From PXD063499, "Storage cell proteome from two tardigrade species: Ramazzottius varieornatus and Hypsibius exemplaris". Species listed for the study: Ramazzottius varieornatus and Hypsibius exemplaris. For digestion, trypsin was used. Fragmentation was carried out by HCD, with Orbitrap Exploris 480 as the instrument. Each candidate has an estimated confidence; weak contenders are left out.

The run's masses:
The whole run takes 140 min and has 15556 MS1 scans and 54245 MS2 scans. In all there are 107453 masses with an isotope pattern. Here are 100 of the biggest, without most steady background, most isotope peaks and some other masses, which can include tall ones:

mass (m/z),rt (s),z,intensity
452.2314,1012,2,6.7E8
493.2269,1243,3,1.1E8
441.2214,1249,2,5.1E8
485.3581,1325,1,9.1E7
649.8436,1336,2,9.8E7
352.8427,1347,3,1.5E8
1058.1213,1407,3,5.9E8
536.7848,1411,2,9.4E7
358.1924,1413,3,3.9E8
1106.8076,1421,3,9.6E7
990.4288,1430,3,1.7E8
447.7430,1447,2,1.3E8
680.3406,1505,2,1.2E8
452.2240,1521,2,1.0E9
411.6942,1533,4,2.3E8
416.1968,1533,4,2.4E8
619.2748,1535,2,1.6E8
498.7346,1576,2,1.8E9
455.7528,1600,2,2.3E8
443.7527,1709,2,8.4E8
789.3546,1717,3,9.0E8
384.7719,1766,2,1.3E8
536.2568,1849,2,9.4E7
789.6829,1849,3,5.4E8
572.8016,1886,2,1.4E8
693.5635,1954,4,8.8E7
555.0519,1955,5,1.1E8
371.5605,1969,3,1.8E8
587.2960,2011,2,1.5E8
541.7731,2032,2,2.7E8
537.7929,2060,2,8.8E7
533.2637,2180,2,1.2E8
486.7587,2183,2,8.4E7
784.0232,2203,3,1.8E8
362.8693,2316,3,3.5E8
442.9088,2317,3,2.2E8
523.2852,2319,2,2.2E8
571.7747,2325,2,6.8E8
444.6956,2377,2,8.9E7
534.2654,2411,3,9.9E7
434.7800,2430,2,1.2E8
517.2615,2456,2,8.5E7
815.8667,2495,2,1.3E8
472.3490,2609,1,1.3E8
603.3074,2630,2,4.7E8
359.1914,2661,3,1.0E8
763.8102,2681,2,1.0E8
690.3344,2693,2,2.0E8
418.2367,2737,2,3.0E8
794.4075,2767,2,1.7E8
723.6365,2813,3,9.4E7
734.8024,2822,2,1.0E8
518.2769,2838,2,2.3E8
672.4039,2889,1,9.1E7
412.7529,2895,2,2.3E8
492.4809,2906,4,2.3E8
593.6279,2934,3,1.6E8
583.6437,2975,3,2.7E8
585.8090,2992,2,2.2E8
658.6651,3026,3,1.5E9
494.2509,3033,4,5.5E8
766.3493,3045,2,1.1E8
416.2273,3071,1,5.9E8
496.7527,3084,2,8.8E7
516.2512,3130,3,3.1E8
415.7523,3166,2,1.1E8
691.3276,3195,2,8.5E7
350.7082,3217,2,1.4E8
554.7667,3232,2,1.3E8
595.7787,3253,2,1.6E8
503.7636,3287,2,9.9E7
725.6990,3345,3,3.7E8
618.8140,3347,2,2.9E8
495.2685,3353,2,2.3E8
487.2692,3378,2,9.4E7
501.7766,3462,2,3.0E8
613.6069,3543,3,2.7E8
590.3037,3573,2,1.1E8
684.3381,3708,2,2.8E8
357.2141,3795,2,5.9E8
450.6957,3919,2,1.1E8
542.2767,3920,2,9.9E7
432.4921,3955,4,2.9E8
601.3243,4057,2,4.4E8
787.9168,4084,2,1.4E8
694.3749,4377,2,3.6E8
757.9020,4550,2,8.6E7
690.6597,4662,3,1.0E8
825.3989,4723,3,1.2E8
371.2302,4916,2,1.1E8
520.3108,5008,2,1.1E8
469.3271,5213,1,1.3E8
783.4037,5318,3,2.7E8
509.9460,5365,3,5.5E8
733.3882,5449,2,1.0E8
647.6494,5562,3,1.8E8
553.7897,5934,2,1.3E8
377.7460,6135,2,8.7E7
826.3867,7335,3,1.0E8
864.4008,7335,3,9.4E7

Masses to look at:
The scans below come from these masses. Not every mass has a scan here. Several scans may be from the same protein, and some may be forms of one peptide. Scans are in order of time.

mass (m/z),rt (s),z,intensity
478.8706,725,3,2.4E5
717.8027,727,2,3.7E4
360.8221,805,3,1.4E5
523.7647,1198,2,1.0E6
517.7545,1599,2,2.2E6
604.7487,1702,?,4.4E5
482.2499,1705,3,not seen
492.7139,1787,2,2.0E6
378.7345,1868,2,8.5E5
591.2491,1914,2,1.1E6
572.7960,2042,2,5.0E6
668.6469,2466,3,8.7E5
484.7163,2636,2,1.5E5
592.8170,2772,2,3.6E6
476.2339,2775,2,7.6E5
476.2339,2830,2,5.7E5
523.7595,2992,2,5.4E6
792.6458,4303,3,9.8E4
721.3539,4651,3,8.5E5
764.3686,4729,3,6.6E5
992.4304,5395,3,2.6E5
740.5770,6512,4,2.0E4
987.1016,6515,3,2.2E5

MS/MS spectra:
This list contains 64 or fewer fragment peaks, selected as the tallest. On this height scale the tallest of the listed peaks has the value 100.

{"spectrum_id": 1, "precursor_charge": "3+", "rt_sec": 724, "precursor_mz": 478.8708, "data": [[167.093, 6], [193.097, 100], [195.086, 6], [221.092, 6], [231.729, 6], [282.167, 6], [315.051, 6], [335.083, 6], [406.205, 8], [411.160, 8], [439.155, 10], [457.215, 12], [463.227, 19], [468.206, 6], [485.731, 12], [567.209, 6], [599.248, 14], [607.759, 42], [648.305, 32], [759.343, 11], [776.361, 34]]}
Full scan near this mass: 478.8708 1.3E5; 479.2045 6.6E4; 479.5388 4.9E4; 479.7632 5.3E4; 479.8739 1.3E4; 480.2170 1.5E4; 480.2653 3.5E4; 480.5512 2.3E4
Ions assigned:
ion	m/z
a2	193.10
y12++	607.76
y8	776.36
y7	648.31
y5	463.23
y12-NH3++	599.25
y10++	485.73
y9++	457.22
y8-NH3	759.34
int(DEGH)	439.16
y4	406.21
int(GH-CO)	167.09
b2	221.09
int(GH)	195.09
Likeliest peptide: GYDEGHQGQGGSSR, high

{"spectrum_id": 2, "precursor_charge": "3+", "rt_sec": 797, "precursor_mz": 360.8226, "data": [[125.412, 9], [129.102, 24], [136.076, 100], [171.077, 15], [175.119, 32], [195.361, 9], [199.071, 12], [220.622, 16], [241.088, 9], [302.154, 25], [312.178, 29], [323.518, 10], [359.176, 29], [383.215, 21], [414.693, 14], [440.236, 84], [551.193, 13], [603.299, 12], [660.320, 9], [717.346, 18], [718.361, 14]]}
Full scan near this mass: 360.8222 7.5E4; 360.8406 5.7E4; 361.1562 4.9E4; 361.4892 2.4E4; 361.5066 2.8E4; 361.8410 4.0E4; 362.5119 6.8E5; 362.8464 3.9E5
Ions assigned:
ion	m/z
Imm-Y	136.08
y4	440.24
y1	175.12
y2	312.18
y7++	359.18
y5++	302.15
y3	383.22
y7	717.35
y4++	220.62
b2-CH4SO	171.08
y8-H2O++	414.69
y5	603.30
y6	660.32
Likeliest peptide: M[Oxidation]SEGGYGAHR, high

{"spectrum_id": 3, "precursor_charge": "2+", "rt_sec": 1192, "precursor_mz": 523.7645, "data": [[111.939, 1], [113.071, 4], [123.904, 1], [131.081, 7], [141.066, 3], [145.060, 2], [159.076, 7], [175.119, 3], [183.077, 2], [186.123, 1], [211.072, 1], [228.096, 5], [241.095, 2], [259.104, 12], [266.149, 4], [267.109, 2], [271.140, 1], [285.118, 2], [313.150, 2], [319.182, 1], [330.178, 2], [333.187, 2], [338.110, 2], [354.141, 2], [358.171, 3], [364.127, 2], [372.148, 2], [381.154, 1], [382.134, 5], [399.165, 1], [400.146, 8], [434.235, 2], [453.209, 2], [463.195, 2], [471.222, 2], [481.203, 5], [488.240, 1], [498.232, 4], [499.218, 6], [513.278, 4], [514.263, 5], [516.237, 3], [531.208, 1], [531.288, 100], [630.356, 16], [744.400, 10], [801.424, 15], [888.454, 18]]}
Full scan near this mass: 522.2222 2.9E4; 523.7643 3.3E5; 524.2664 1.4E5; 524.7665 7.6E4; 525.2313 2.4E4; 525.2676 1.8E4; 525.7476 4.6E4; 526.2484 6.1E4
Ions assigned:
ion	m/z
y5	531.29
y9	888.45
y6	630.36
y8	801.42
int(SGN)	259.10
y7	744.40
b5-NH3	400.15
b2	159.08
a2	131.08
b6-NH3	499.22
b3-H2O	228.10
y5-NH3	514.26
y5-H2O	513.28
b6-H2O	498.23
y5++	266.15
y1	175.12
int(SGNV)	358.17
b2-H2O	141.07
b6	516.24
int(SGN-H2O)	241.10
b4-H2O	285.12
int(SG)	145.06
y4	434.24
y3	333.19
int(GNV)	271.14
b5-H2O	399.17
Likeliest peptide: GTSGNVPTSAR, high

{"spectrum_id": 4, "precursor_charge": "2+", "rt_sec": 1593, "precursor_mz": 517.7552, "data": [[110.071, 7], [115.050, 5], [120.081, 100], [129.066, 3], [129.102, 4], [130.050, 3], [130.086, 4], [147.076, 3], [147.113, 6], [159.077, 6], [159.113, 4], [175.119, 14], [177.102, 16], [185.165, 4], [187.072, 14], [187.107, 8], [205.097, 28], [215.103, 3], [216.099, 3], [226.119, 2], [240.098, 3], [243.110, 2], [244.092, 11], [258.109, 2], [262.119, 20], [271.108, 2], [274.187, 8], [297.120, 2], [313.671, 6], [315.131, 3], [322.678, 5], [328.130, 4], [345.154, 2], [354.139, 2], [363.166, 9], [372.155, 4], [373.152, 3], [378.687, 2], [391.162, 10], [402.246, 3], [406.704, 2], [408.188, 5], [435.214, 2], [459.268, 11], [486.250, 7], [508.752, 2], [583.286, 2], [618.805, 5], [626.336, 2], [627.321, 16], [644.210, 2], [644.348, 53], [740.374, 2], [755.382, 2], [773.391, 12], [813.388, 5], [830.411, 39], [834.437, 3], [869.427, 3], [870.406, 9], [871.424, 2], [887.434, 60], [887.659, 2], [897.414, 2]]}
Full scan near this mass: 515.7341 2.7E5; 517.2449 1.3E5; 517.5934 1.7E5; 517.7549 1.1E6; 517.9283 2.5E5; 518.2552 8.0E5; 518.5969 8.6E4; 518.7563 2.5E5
Ions assigned:
ion	m/z
Imm-F	120.08
y9	887.43
y6	644.35
y8	830.41
b2	205.10
b3	262.12
a2	177.10
y6-NH3	627.32
y1	175.12
int(GE)	187.07
y7	773.39
y4	459.27
int(GGE)	244.09
b4	391.16
a4	363.17
y9-NH3	870.41
y2	274.19
int(GE-CO)	159.08
y6++	322.68
int(GG)	115.05
y8-NH3	813.39
int(GGEQ)	372.16
b4-H2O	373.15
int(EQ-H2O)	240.10
int(GEQ)	315.13
y3	402.25
y9-H2O	869.43
y8-H2O++	406.70
y9-H2O++	435.21
int(EQ)	258.11
precursor-H2O++	508.75
y7-H2O	755.38
y7-NH3++	378.69
int(QGG)	243.11
int(GEQ-H2O)	297.12
Likeliest peptide: FGGEQGGQVR, high

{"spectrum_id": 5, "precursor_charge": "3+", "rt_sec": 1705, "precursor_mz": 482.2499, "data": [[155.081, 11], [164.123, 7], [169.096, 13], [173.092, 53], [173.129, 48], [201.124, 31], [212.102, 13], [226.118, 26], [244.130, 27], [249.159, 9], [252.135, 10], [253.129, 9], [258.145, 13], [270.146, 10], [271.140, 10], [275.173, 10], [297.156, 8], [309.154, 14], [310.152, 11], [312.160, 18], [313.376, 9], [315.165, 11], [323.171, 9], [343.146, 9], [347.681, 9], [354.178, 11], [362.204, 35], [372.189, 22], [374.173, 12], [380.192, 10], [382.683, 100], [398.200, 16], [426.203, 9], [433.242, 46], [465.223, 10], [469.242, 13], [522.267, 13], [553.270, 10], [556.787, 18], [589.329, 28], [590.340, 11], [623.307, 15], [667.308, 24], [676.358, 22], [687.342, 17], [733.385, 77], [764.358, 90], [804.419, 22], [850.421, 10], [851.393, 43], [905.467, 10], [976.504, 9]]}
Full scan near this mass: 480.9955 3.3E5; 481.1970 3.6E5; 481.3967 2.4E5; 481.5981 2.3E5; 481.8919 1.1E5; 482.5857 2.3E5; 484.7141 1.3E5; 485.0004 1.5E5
Ions assigned:
ion	m/z
y8	733.39
b2	173.09
y4	433.24
y3	362.20
y6	589.33
b3	244.13
b3-H2O	226.12
b5	372.19
y7	676.36
y9	804.42
y13-H2O++	556.79
int(PATAG)	398.20
b8-H2O	623.31
b6	469.24
b7-H2O	522.27
int(PA)	169.10
y2-NH3	258.15
b4	315.17
b2-H2O	155.08
b5-H2O	354.18
int(PAT)	270.15
y10	905.47
y2	275.17
int(AAAG)	271.14
int(PAT-H2O)	252.14
y11	976.50
b4-H2O	297.16
Likeliest peptide: TAAAGPATAGSGVASQK, high

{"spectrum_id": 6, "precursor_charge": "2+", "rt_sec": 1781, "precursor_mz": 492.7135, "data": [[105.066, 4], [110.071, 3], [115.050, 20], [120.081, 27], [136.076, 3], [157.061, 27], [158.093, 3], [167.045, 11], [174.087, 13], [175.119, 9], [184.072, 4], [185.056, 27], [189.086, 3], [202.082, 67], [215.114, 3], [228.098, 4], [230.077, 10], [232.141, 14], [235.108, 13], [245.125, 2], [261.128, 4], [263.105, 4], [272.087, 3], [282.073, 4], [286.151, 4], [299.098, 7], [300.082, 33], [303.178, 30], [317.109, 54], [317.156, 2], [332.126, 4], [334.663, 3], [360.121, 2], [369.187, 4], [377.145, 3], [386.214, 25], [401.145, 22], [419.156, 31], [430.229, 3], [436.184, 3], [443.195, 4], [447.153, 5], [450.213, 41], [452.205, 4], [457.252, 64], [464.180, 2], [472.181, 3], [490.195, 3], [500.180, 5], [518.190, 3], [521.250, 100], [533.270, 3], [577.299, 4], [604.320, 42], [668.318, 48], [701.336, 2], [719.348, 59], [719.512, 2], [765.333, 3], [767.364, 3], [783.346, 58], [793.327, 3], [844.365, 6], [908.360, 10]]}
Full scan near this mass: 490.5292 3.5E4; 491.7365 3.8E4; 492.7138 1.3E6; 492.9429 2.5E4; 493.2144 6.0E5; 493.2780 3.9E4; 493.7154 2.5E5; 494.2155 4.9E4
Ions assigned:
ion	m/z
y5	521.25
b2	202.08
y5-CH4SO	457.25
y7-CH4SO	719.35
y7	783.35
b3	317.11
y6	668.32
y6-CH4SO	604.32
y4	450.21
b3-NH3	300.08
y3	303.18
Imm-F	120.08
b2-NH3	185.06
y4-CH4SO	386.21
y2	232.14
a2	174.09
int(DF-CO)	235.11
int(ND)	230.08
y1	175.12
b3-H2O	299.10
b4-NH3	447.15
y5++	261.13
b2-H2O	184.07
y3-NH3	286.15
int(DF)	263.11
b5-NH3	518.19
y7-H2O	765.33
int(NDF)	377.15
y2-NH3	215.11
y1-NH3	158.09
a4	436.18
y6++	334.66
b4	464.18
Likeliest peptide: SNDFAM[Oxidation]AGR, high

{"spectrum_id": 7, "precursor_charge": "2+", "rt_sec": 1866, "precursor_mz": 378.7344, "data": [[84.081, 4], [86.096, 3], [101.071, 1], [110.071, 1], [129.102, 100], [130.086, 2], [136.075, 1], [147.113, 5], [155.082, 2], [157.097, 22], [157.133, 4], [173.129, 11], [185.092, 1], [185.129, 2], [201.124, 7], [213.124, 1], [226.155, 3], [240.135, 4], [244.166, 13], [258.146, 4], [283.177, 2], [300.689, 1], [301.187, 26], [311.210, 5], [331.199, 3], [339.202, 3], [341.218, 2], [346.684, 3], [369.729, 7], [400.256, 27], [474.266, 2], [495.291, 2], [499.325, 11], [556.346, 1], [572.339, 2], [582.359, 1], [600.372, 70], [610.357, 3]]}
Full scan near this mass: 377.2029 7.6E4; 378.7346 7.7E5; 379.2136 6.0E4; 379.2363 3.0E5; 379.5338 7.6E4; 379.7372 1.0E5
Ions assigned:
ion	m/z
a2	129.10
y6	600.37
y4	400.26
y3	301.19
b2	157.10
y2	244.17
y5	499.33
int(VT-CO)	173.13
precursor-H2O++	369.73
int(VT)	201.12
y1	147.11
Imm-K-NH3	84.08
b3-H2O	240.14
b3	258.15
y2-H2O	226.16
b7	610.36
b4-H2O	339.20
y1-NH3	130.09
int(GP)	155.08
b6-H2O	495.29
y7-H2O++	341.22
y3-H2O	283.18
y6-H2O	582.36
y6++	300.69
Likeliest peptide: GVTVVGPK, high

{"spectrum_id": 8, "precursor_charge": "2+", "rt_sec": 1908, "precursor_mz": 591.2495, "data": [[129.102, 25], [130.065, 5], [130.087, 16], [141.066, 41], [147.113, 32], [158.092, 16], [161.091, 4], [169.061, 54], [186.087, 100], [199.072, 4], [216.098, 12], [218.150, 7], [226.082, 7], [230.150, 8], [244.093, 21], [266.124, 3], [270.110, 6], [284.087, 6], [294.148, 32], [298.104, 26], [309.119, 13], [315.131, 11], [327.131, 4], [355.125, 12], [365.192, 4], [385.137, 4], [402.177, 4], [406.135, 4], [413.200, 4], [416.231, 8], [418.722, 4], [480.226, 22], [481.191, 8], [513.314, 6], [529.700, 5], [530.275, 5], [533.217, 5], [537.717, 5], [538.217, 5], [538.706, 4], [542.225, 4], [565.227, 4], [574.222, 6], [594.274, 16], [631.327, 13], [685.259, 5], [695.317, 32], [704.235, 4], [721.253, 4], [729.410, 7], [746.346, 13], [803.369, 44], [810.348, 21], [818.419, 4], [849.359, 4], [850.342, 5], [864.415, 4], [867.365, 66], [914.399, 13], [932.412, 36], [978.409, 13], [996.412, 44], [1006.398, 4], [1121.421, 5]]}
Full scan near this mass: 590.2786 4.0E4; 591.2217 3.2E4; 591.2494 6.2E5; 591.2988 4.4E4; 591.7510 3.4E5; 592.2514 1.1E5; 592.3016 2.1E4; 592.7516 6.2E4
Ions assigned:
ion	m/z
b2	186.09
y7	867.37
b2-NH3	169.06
y8	996.41
y7-CH4SO	803.37
y8-CH4SO	932.41
y2	294.15
y1	147.11
y5	695.32
b3-NH3	298.10
y1-H2O	129.10
y3	480.23
y6	810.35
int(NE)	244.09
y1-NH3	130.09
y4	594.27
a2	158.09
y8-H2O	978.41
y6-CH4SO	746.35
b4-NH3	355.13
int(TN)	216.10
b3	315.13
y3-CH4SO	416.23
y2-CH4SO	230.15
int(NE-H2O)	226.08
y7-NH3	850.34
y4-CH4SO	530.28
int(TNW)	402.18
y7-H2O	849.36
Likeliest peptide: ANEGDTNWM[Oxidation]K, high

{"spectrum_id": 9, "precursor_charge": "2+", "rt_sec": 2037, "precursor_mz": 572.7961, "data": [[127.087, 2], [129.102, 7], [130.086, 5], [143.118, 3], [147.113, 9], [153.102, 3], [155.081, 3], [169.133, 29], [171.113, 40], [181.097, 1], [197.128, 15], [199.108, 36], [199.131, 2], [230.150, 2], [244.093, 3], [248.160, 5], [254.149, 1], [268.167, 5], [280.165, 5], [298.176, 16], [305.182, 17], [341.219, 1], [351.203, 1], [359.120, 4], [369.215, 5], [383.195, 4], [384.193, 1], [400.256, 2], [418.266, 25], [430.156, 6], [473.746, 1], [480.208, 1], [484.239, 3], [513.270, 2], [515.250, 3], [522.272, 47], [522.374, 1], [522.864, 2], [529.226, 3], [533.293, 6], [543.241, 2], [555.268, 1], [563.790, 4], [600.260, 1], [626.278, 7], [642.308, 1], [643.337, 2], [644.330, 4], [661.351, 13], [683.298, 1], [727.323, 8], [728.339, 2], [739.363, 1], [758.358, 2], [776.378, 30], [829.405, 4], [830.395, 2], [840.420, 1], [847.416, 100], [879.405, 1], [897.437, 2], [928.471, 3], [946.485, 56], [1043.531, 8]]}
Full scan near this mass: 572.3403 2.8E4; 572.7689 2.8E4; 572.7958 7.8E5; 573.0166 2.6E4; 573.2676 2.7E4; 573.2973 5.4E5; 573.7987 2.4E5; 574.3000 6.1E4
Ions assigned:
ion	m/z
y8	847.42
y9	946.49
y10++	522.27
a2	171.11
b2	199.11
y7	776.38
int(PV-CO)	169.13
y4	418.27
y3	305.18
b3	298.18
int(PV)	197.13
y6	661.35
y1	147.11
y10	1043.53
b7	727.32
y1-H2O	129.10
int(PVADQD)	626.28
y5	533.29
int(ADQD)	430.16
b3-H2O	280.17
int(PVA)	268.17
y1-NH3	130.09
b4	369.22
y2	248.16
y6-NH3	644.33
y8-H2O	829.41
precursor-H2O++	563.79
int(DQD)	359.12
int(PVAD)	383.20
b5	484.24
y9-H2O	928.47
int(DQ)	244.09
y10-H2O++	513.27
y6-H2O	643.34
y4-H2O	400.26
b9	897.44
y2-H2O	230.15
y8-NH3	830.40
b2-H2O	181.10
b4-H2O	351.20
a4	341.22
y9++	473.75
Likeliest peptide: TPVADQDIGTK, high

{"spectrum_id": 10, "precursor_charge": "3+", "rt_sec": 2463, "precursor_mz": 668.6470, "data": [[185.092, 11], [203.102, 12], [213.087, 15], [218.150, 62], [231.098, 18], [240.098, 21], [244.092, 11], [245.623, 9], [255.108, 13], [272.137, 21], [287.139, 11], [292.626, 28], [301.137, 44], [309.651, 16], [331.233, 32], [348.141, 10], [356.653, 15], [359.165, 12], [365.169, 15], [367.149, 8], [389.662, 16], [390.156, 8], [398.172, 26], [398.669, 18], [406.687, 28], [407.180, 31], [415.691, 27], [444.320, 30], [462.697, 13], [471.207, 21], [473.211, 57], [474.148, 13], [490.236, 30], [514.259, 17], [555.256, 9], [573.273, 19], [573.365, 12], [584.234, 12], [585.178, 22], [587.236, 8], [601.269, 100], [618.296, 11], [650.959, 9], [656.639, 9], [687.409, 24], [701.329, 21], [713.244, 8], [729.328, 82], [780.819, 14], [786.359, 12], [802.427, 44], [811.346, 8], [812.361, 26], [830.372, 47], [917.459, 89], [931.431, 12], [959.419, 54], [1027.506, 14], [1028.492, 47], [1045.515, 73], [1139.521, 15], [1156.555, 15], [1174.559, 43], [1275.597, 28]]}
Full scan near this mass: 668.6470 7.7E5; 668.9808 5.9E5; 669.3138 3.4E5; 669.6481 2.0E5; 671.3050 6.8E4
Ions assigned:
ion	m/z
b5	601.27
y8	917.46
b6	729.33
y9	1045.52
y2	218.15
b4	473.21
b8	959.42
y9-NH3	1028.49
b7	830.37
b5++	301.14
y7	802.43
y10	1174.56
y3	331.23
b7-NH3++	407.18
y4	444.32
y11	1275.60
b5-NH3++	292.63
b7-H2O++	406.69
b7++	415.69
b7-H2O	812.36
y6	687.41
b8-H2O++	471.21
a6	701.33
b2	272.14
a5	573.27
int(TE)	231.10
y9-H2O++	514.26
y10-H2O	1156.56
b6-NH3++	356.65
int(TE-H2O)	213.09
b6++	365.17
y9-H2O	1027.51
b13++	780.82
b2-NH3	255.11
int(DDNE)	474.15
b5-NH3	584.23
y5	573.37
int(TE-CO)	203.10
b3	359.17
int(QD)	244.09
Likeliest peptide: DRSNQQTEQDDNELLAK, high

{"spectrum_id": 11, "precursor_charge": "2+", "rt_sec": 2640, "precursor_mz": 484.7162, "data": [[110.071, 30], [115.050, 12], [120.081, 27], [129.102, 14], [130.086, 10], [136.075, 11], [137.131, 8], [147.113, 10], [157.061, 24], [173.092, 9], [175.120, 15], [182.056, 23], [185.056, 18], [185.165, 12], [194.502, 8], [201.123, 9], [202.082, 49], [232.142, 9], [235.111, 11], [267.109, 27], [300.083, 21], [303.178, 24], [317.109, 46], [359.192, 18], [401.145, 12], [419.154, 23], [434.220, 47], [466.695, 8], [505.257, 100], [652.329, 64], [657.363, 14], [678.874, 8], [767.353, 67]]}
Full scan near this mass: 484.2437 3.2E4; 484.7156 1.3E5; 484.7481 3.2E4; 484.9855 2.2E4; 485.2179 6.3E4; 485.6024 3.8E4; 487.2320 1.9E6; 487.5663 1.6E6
Against scan 6, this peptide measures about 15.99 Da lighter. Recurring here: that scan's b2, b3, y1, y2 and y3. Shifted by that mass: that scan's y4 to 434.22, y5 to 505.26, y6 to 652.33, y7 to 767.35.
Ions assigned:
ion	m/z
y5	505.26
y7	767.35
y6	652.33
b2	202.08
y4	434.22
b3	317.11
Imm-F	120.08
y3	303.18
b3-NH3	300.08
b2-NH3	185.06
y1	175.12
y2	232.14
Likeliest peptide: SNDFAMAGR, high

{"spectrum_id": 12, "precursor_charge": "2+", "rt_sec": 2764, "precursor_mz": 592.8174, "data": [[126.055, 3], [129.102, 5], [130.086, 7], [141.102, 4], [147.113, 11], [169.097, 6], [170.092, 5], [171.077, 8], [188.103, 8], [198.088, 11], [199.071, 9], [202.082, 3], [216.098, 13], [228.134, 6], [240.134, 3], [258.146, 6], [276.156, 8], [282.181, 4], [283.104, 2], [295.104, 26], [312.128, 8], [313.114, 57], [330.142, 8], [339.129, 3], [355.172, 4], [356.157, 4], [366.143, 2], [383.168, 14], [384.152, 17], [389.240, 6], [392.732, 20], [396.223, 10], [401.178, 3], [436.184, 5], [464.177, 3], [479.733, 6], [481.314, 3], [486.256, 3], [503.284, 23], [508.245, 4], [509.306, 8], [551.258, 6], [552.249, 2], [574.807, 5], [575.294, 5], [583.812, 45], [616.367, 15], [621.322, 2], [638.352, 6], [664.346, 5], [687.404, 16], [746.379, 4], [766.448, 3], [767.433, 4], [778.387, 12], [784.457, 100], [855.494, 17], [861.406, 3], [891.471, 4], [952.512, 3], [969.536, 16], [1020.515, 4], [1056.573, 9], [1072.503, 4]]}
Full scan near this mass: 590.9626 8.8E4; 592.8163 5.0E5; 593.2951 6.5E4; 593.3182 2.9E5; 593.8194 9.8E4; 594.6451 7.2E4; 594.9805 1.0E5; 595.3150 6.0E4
Ions assigned:
ion	m/z
y7	784.46
b3-NH3	313.11
precursor-H2O++	583.81
y4	503.28
y7++	392.73
b4-NH3	384.15
y8	855.49
y9	969.54
y6	687.40
y5	616.37
b4-H2O	383.17
b2	216.10
b8-H2O	778.39
y1	147.11
b2-H2O	198.09
int(PAIN)	396.22
b2-NH3	199.07
y10	1056.57
b3-H2O	312.13
b3	330.14
a2	188.10
y2	276.16
int(PAINL)	509.31
y1-NH3	130.09
b6-H2O	551.26
int(AP)	169.10
int(PAINLE)	638.35
y2-H2O	258.15
y3	389.24
int(IN)	228.13
y1-H2O	129.10
b7-H2O	664.35
b9-H2O	891.47
int(PAI)	282.18
y7-NH3	767.43
b10-H2O	1020.52
int(AP-CO)	141.10
b4	401.18
int(APA)	240.13
int(SN)	202.08
y4-NH3	486.26
y7-H2O	766.45
y9-NH3	952.51
Likeliest peptide: QSNAPAINLEK, high

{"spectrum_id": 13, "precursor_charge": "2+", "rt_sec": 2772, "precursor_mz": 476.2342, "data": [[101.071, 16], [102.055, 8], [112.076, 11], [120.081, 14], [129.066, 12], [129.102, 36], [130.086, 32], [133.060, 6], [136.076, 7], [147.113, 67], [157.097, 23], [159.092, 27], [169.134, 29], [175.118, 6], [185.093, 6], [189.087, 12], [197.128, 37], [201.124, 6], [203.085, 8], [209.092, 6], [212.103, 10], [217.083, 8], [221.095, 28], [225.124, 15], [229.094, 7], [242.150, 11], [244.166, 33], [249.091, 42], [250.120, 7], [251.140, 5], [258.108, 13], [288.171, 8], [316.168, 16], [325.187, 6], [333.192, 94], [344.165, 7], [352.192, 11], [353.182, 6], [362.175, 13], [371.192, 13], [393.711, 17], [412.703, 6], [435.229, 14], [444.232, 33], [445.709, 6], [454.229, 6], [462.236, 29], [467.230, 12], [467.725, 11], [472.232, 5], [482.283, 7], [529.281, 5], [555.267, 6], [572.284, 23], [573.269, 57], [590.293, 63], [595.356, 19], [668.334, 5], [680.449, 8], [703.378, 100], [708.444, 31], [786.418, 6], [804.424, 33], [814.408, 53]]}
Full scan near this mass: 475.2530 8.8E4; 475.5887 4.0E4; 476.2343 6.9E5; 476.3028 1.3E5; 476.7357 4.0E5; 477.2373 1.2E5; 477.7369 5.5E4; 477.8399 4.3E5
Ions assigned:
ion	m/z
y5	703.38
y2	333.19
y1	147.11
y4	590.29
y4-NH3	573.27
b2	249.09
y1-H2O	129.10
precursor-CH4SO++	444.23
y6	804.42
y1-NH3	130.09
y3	462.24
a2	221.10
Imm-W	159.09
y4-H2O	572.28
y6-H2O++	393.71
Imm-Q	101.07
y2-NH3	316.17
b3	362.18
int(QE)	258.11
int(LQE)	371.19
precursor-H2O++	467.23
int(LQ)	242.15
precursor-NH3++	467.73
y5++	352.19
Imm-E	102.06
b3-H2O	344.17
b2-CH4SO	185.09
y6-H2O	786.42
int(LQE-H2O)	353.18
Likeliest peptide: M[Oxidation]TLQEWK, high

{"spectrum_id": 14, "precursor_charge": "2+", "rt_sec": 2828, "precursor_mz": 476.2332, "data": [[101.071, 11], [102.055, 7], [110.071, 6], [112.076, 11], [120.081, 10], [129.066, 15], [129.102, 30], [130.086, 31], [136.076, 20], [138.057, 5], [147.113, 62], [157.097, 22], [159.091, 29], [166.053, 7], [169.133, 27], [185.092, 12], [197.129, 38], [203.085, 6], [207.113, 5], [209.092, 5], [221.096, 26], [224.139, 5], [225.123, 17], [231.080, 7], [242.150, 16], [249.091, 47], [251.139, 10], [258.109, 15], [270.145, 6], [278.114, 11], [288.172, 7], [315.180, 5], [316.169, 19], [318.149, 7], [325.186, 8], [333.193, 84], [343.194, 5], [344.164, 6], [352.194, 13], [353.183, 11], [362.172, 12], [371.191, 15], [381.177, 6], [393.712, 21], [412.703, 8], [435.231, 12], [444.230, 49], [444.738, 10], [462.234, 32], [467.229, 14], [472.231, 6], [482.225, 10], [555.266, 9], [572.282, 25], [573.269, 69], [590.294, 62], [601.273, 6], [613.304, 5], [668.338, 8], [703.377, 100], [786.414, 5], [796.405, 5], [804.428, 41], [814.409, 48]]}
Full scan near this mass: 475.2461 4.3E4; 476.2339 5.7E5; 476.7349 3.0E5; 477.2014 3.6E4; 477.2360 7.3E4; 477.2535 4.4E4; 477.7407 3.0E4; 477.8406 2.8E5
Same precursor as scan 13. Recurring here: that scan's b3, y1, y2, y3, y4, y5, y5++ and y6.
Ions assigned:
ion	m/z
y5	703.38
y2	333.19
y4-NH3	573.27
y1	147.11
y4	590.29
b2	249.09
y6	804.43
y3	462.23
y1-NH3	130.09
y1-H2O	129.10
Imm-W	159.09
a2	221.10
y4-H2O	572.28
y6-H2O++	393.71
y2-NH3	316.17
int(LQ)	242.15
int(LQE)	371.19
int(QE)	258.11
precursor-H2O++	467.23
y5++	352.19
b2-CH4SO	185.09
b3	362.17
int(LQE-H2O)	353.18
Imm-Q	101.07
b2-H2O	231.08
Imm-E	102.06
b3-H2O	344.16
y2-H2O	315.18
y6-H2O	786.41
Likeliest peptide: M[Oxidation]TLQEWK, high

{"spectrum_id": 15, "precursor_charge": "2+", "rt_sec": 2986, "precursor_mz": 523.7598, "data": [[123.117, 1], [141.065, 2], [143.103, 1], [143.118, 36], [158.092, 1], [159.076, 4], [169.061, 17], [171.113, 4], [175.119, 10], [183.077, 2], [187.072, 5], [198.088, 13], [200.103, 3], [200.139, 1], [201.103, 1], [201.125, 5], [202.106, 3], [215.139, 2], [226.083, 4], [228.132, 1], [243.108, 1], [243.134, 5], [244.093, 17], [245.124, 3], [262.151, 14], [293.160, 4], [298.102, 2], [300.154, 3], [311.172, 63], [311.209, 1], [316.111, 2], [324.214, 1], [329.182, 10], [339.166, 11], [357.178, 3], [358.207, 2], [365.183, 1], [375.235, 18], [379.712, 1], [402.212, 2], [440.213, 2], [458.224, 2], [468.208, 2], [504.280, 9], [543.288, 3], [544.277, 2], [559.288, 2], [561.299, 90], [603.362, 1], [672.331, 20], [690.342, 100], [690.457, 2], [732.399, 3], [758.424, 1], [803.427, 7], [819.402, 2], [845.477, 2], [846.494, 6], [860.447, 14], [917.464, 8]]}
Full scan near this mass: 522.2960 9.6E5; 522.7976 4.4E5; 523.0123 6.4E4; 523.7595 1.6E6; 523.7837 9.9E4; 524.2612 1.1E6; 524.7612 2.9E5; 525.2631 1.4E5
Ions assigned:
ion	m/z
y6	690.34
y5	561.30
int(GI-CO)	143.12
y6-H2O	672.33
y3	375.24
b3	244.09
b2-H2O	169.06
y8	860.45
y2	262.15
b4-H2O	339.17
y1	175.12
a4	329.18
y4	504.28
y9	917.46
y7	803.43
int(LS)	201.13
b2	187.07
int(IE)	243.13
int(GI)	171.11
b3-H2O	226.08
a2	159.08
b4	357.18
y5-H2O	543.29
y2-NH3	245.12
int(GIE)	300.15
int(IE-CO)	215.14
y3-NH3	358.21
b5-H2O	468.21
y7++	402.21
y5-NH3	544.28
y1-NH3	158.09
Likeliest peptide: EGGIEGELSR, high

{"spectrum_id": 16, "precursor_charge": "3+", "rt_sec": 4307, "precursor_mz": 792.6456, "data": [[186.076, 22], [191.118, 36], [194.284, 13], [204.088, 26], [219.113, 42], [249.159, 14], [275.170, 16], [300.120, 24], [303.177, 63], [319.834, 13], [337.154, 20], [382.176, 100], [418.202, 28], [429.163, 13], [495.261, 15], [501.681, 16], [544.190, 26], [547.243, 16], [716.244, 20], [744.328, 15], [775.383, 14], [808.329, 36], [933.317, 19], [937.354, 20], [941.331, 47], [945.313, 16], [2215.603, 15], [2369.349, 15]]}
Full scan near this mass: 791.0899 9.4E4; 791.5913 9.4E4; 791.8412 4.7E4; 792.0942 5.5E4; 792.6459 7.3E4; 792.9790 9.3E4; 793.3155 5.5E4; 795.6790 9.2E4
Ions assigned:
ion	m/z
b3	382.18
y2	303.18
y16++	941.33
b2	219.11
y6	808.33
a2	191.12
y3	418.20
int(PSDED)	544.19
int(PSD)	300.12
y7	937.35
y4	547.24
y6-CH4SO	744.33
b4	495.26
int(PSDE)	429.16
Likeliest peptide: FAYLPSDEDGDNDENM[Oxidation]EDQR, fairly high

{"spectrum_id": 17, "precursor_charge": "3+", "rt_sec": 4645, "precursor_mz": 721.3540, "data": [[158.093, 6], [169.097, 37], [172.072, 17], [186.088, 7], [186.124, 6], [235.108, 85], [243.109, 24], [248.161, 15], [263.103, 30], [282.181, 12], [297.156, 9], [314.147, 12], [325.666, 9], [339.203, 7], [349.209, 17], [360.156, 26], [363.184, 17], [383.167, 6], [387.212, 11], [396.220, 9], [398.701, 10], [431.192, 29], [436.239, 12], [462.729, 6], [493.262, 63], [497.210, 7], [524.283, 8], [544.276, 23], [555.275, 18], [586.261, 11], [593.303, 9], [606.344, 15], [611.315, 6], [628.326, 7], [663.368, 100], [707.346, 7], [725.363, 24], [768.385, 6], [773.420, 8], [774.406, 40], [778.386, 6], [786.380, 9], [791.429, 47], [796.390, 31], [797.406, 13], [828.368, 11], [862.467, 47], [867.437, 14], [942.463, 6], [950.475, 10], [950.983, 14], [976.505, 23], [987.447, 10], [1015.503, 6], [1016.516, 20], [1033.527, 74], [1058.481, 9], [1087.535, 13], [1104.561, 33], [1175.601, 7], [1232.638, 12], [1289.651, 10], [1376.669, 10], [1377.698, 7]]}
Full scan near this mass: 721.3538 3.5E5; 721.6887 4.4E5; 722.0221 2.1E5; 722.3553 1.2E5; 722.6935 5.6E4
Ions assigned:
ion	m/z
y7	663.37
a2	235.11
y11	1033.53
y5	493.26
y9	862.47
y8	791.43
y8-NH3	774.41
int(PA)	169.10
y12	1104.56
b2	263.10
b4	431.19
b3	360.16
int(AGN)	243.11
y10	976.51
b5	544.28
y11-NH3	1016.52
y3	349.21
int(GN)	172.07
y6	606.34
y2	248.16
y23++ iso1	950.98
y12-NH3	1087.54
int(NAQ)	314.15
int(PAL)	282.18
y4	436.24
y14	1232.64
y8-H2O++	387.21
y15	1289.65
y23++	950.48
y16	1376.67
b12	987.45
y8++	396.22
b9	786.38
b13	1058.48
y8-H2O	773.42
int(PALG)	339.20
int(NA)	186.09
y13	1175.60
int(NA-CO)	158.09
y11-H2O	1015.50
Likeliest peptide: DFPALGGGASGGAAGNAQGLGSTTK, high

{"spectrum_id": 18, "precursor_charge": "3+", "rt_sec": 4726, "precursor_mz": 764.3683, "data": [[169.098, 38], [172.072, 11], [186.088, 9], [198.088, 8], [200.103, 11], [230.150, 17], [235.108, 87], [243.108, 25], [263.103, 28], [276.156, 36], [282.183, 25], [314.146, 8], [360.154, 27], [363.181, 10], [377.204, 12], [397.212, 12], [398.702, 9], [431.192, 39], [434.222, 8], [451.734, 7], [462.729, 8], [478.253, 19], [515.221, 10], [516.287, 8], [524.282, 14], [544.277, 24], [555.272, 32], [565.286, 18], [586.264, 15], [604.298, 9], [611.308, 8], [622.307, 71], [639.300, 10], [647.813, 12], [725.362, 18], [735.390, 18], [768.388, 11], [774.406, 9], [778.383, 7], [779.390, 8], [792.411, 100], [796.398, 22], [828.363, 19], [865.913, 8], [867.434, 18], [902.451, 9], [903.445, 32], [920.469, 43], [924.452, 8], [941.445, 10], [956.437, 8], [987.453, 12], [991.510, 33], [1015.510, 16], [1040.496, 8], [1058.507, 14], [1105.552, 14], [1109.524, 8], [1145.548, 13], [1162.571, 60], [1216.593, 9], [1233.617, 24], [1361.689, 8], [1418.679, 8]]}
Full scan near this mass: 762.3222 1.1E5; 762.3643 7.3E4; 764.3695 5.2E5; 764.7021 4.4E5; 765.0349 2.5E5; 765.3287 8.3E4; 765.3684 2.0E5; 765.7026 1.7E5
Against scan 17, this peptide measures about 129.04 Da heavier. The peaks in common include that scan's b2, b3, b4, b5 and b12. Moved by the same mass: that scan's y2 to 377.20 (y3 here), y3 to 478.25 (y4 here), y4 to 565.29 (y5 here), y5 to 622.31 (y6 here), y6 to 735.39 (y7 here).
Ions assigned:
ion	m/z
y8	792.41
a2	235.11
y6	622.31
y12	1162.57
y9	920.47
b4	431.19
int(PA)	169.10
y2	276.16
y10	991.51
y9-NH3	903.45
b2	263.10
b3	360.15
int(AGN)	243.11
int(PAL)	282.18
b5	544.28
y13	1233.62
y4	478.25
y7	735.39
y5	565.29
int(TK)	230.15
y11	1105.55
y12-NH3	1145.55
y3	377.20
b12	987.45
int(AQ)	200.10
int(GN)	172.07
int(NA)	186.09
y13-NH3	1216.59
y9-H2O	902.45
y6-H2O	604.30
y8-H2O	774.41
y16	1418.68
int(NAQ)	314.15
y21-NH3++	865.91
y9-H2O++	451.73
Likeliest peptide: DFPALGGGASGGAAGNAQGLGSTTKE, high

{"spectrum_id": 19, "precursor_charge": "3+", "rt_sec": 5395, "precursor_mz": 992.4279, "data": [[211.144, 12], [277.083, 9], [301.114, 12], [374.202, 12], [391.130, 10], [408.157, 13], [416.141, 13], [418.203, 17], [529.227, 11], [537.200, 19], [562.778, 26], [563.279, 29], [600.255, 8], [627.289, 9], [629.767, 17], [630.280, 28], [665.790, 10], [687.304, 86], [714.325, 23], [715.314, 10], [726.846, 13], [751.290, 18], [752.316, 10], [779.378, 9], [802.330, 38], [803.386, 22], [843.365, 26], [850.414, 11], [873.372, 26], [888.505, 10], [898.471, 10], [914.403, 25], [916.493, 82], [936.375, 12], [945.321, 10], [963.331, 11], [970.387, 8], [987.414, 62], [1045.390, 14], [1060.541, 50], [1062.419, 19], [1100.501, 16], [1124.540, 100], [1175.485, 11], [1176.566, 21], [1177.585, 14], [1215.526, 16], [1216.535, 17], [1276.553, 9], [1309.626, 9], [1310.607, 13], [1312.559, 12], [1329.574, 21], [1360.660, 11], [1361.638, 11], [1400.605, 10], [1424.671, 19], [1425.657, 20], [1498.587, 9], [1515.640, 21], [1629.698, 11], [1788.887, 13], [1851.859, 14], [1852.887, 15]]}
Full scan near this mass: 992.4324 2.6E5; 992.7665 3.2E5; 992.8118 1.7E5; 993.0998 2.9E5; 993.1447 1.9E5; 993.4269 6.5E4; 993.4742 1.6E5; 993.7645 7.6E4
Ions assigned:
ion	m/z
y6	687.30
y9	987.41
y7	802.33
y5	630.28
y8	873.37
y14	1515.64
y12	1329.57
b9	1062.42
y3	418.20
y11 iso1	1216.54
y11	1215.53
y10	1100.50
b9-NH3	1045.39
int(DAND)	416.14
int(DAN)	301.11
y12-NH3	1312.56
b8	963.33
b10	1175.49
b15-NH3	1629.70
b8-H2O	945.32
y13	1400.61
int(QM[Oxidation]D)	391.13
b11	1276.55
y14-NH3	1498.59
y9-NH3	970.39
Likeliest peptide: EGEEQM[Oxidation]DQVITALDANDINADGPDNER, high
Probably mixed in: KGSTPFGQLPYM[Oxidation]EVDGQPLAESYAM[Oxidation]AR, charge 3, m/z 992.47; its peaks: b4 374.20, y5 627.29, y6 714.33, y7 843.37, y8 914.40, b9 916.49, y10 1124.54, y12 1309.63, b17 1851.86

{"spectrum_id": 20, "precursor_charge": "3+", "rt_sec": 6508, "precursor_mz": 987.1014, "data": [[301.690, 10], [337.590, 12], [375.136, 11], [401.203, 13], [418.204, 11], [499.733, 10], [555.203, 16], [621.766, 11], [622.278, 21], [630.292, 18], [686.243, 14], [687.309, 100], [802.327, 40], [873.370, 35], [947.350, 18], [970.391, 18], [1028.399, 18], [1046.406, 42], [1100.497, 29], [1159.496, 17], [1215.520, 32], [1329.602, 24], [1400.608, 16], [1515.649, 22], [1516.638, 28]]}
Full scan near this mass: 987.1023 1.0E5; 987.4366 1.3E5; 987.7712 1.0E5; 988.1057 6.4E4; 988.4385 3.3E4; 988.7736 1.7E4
Compared with scan 19, this peptide measures about 15.98 Da lighter. Recurring here: scan 19's y5, y6, y7, y8, y10, y11, y13 and y14. Shifted by that mass: scan 19's b8 to 947.35, b10 to 1159.50.
Ions assigned:
ion	m/z
y6	687.31
b9	1046.41
y7	802.33
y8	873.37
y11	1215.52
y10	1100.50
y14	1515.65
b9-H2O	1028.40
y5	630.29
y9-NH3	970.39
b8	947.35
b10	1159.50
y13	1400.61
b5-H2O	555.20
b6-H2O	686.24
int(TALD)	401.20
int(QMD)	375.14
y3	418.20
Likeliest peptide: EGEEQMDQVITALDANDINADGPDNER, fairly high

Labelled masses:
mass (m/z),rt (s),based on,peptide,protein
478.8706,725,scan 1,GYDEGHQGQGGSSR,Hyaluronan/mRNA-binding protein domain-containing protein (A0A1D1VHB1)
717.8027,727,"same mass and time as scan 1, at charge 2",GYDEGHQGQGGSSR,Hyaluronan/mRNA-binding protein domain-containing protein (A0A1D1VHB1)
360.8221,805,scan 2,M[Oxidation]SEGGYGAHR,Hyaluronan/mRNA-binding protein domain-containing protein (A0A1D1VHB1)
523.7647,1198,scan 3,GTSGNVPTSAR,Hyaluronan/mRNA-binding protein domain-containing protein (A0A1D1VHB1)
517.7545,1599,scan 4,FGGEQGGQVR,Hyaluronan/mRNA-binding protein domain-containing protein (A0A1D1VHB1)
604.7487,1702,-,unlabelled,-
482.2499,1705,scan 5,TAAAGPATAGSGVASQK,Hyaluronan/mRNA-binding protein domain-containing protein (A0A1D1VHB1)
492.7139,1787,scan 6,SNDFAM[Oxidation]AGR,Hyaluronan/mRNA-binding protein domain-containing protein (A0A1D1VHB1)
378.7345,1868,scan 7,GVTVVGPK,Hyaluronan/mRNA-binding protein domain-containing protein (A0A1D1VHB1)
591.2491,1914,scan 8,ANEGDTNWM[Oxidation]K,Hyaluronan/mRNA-binding protein domain-containing protein (A0A1D1VHB1)
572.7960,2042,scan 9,TPVADQDIGTK,Hyaluronan/mRNA-binding protein domain-containing protein (A0A1D1VHB1)
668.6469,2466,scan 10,DRSNQQTEQDDNELLAK,Hyaluronan/mRNA-binding protein domain-containing protein (A0A1D1VHB1)
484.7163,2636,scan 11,SNDFAMAGR,Hyaluronan/mRNA-binding protein domain-containing protein (A0A1D1VHB1)
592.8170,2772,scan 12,QSNAPAINLEK,Hyaluronan/mRNA-binding protein domain-containing protein (A0A1D1VHB1)
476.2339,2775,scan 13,M[Oxidation]TLQEWK,Hyaluronan/mRNA-binding protein domain-containing protein (A0A1D1VHB1)
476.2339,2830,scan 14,M[Oxidation]TLQEWK,Hyaluronan/mRNA-binding protein domain-containing protein (A0A1D1VHB1)
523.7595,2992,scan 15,EGGIEGELSR,Hyaluronan/mRNA-binding protein domain-containing protein (A0A1D1VHB1)
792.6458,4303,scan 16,FAYLPSDEDGDNDENM[Oxidation]EDQR,Hyaluronan/mRNA-binding protein domain-containing protein (A0A1D1VHB1)
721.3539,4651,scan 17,DFPALGGGASGGAAGNAQGLGSTTK,Hyaluronan/mRNA-binding protein domain-containing protein (A0A1D1VHB1)
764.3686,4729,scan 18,DFPALGGGASGGAAGNAQGLGSTTKE,Hyaluronan/mRNA-binding protein domain-containing protein (A0A1D1VHB1)
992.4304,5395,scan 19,EGEEQM[Oxidation]DQVITALDANDINADGPDNER,Hyaluronan/mRNA-binding protein domain-containing protein (A0A1D1VHB1)
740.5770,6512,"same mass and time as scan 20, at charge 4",EGEEQMDQVITALDANDINADGPDNER,Hyaluronan/mRNA-binding protein domain-containing protein (A0A1D1VHB1)
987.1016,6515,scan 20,EGEEQMDQVITALDANDINADGPDNER,Hyaluronan/mRNA-binding protein domain-containing protein (A0A1D1VHB1)

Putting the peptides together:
- Scans 1, 2, 3, 4, 5, 6, 7, 8, 9, 10, 11, 12, 13, 14, 15, 16, 17, 18, 19 and 20: 17 peptides of Hyaluronan/mRNA-binding protein domain-containing protein (RvY_11063-1, A0A1D1VHB1). These scans cover residues 12-31, 67-83, 104-114, 170-179, 224-233, 241-251, 264-282, 358-384, 412-418, 435-452, 470-486, 554-567 and 582-618 of its 618 residues.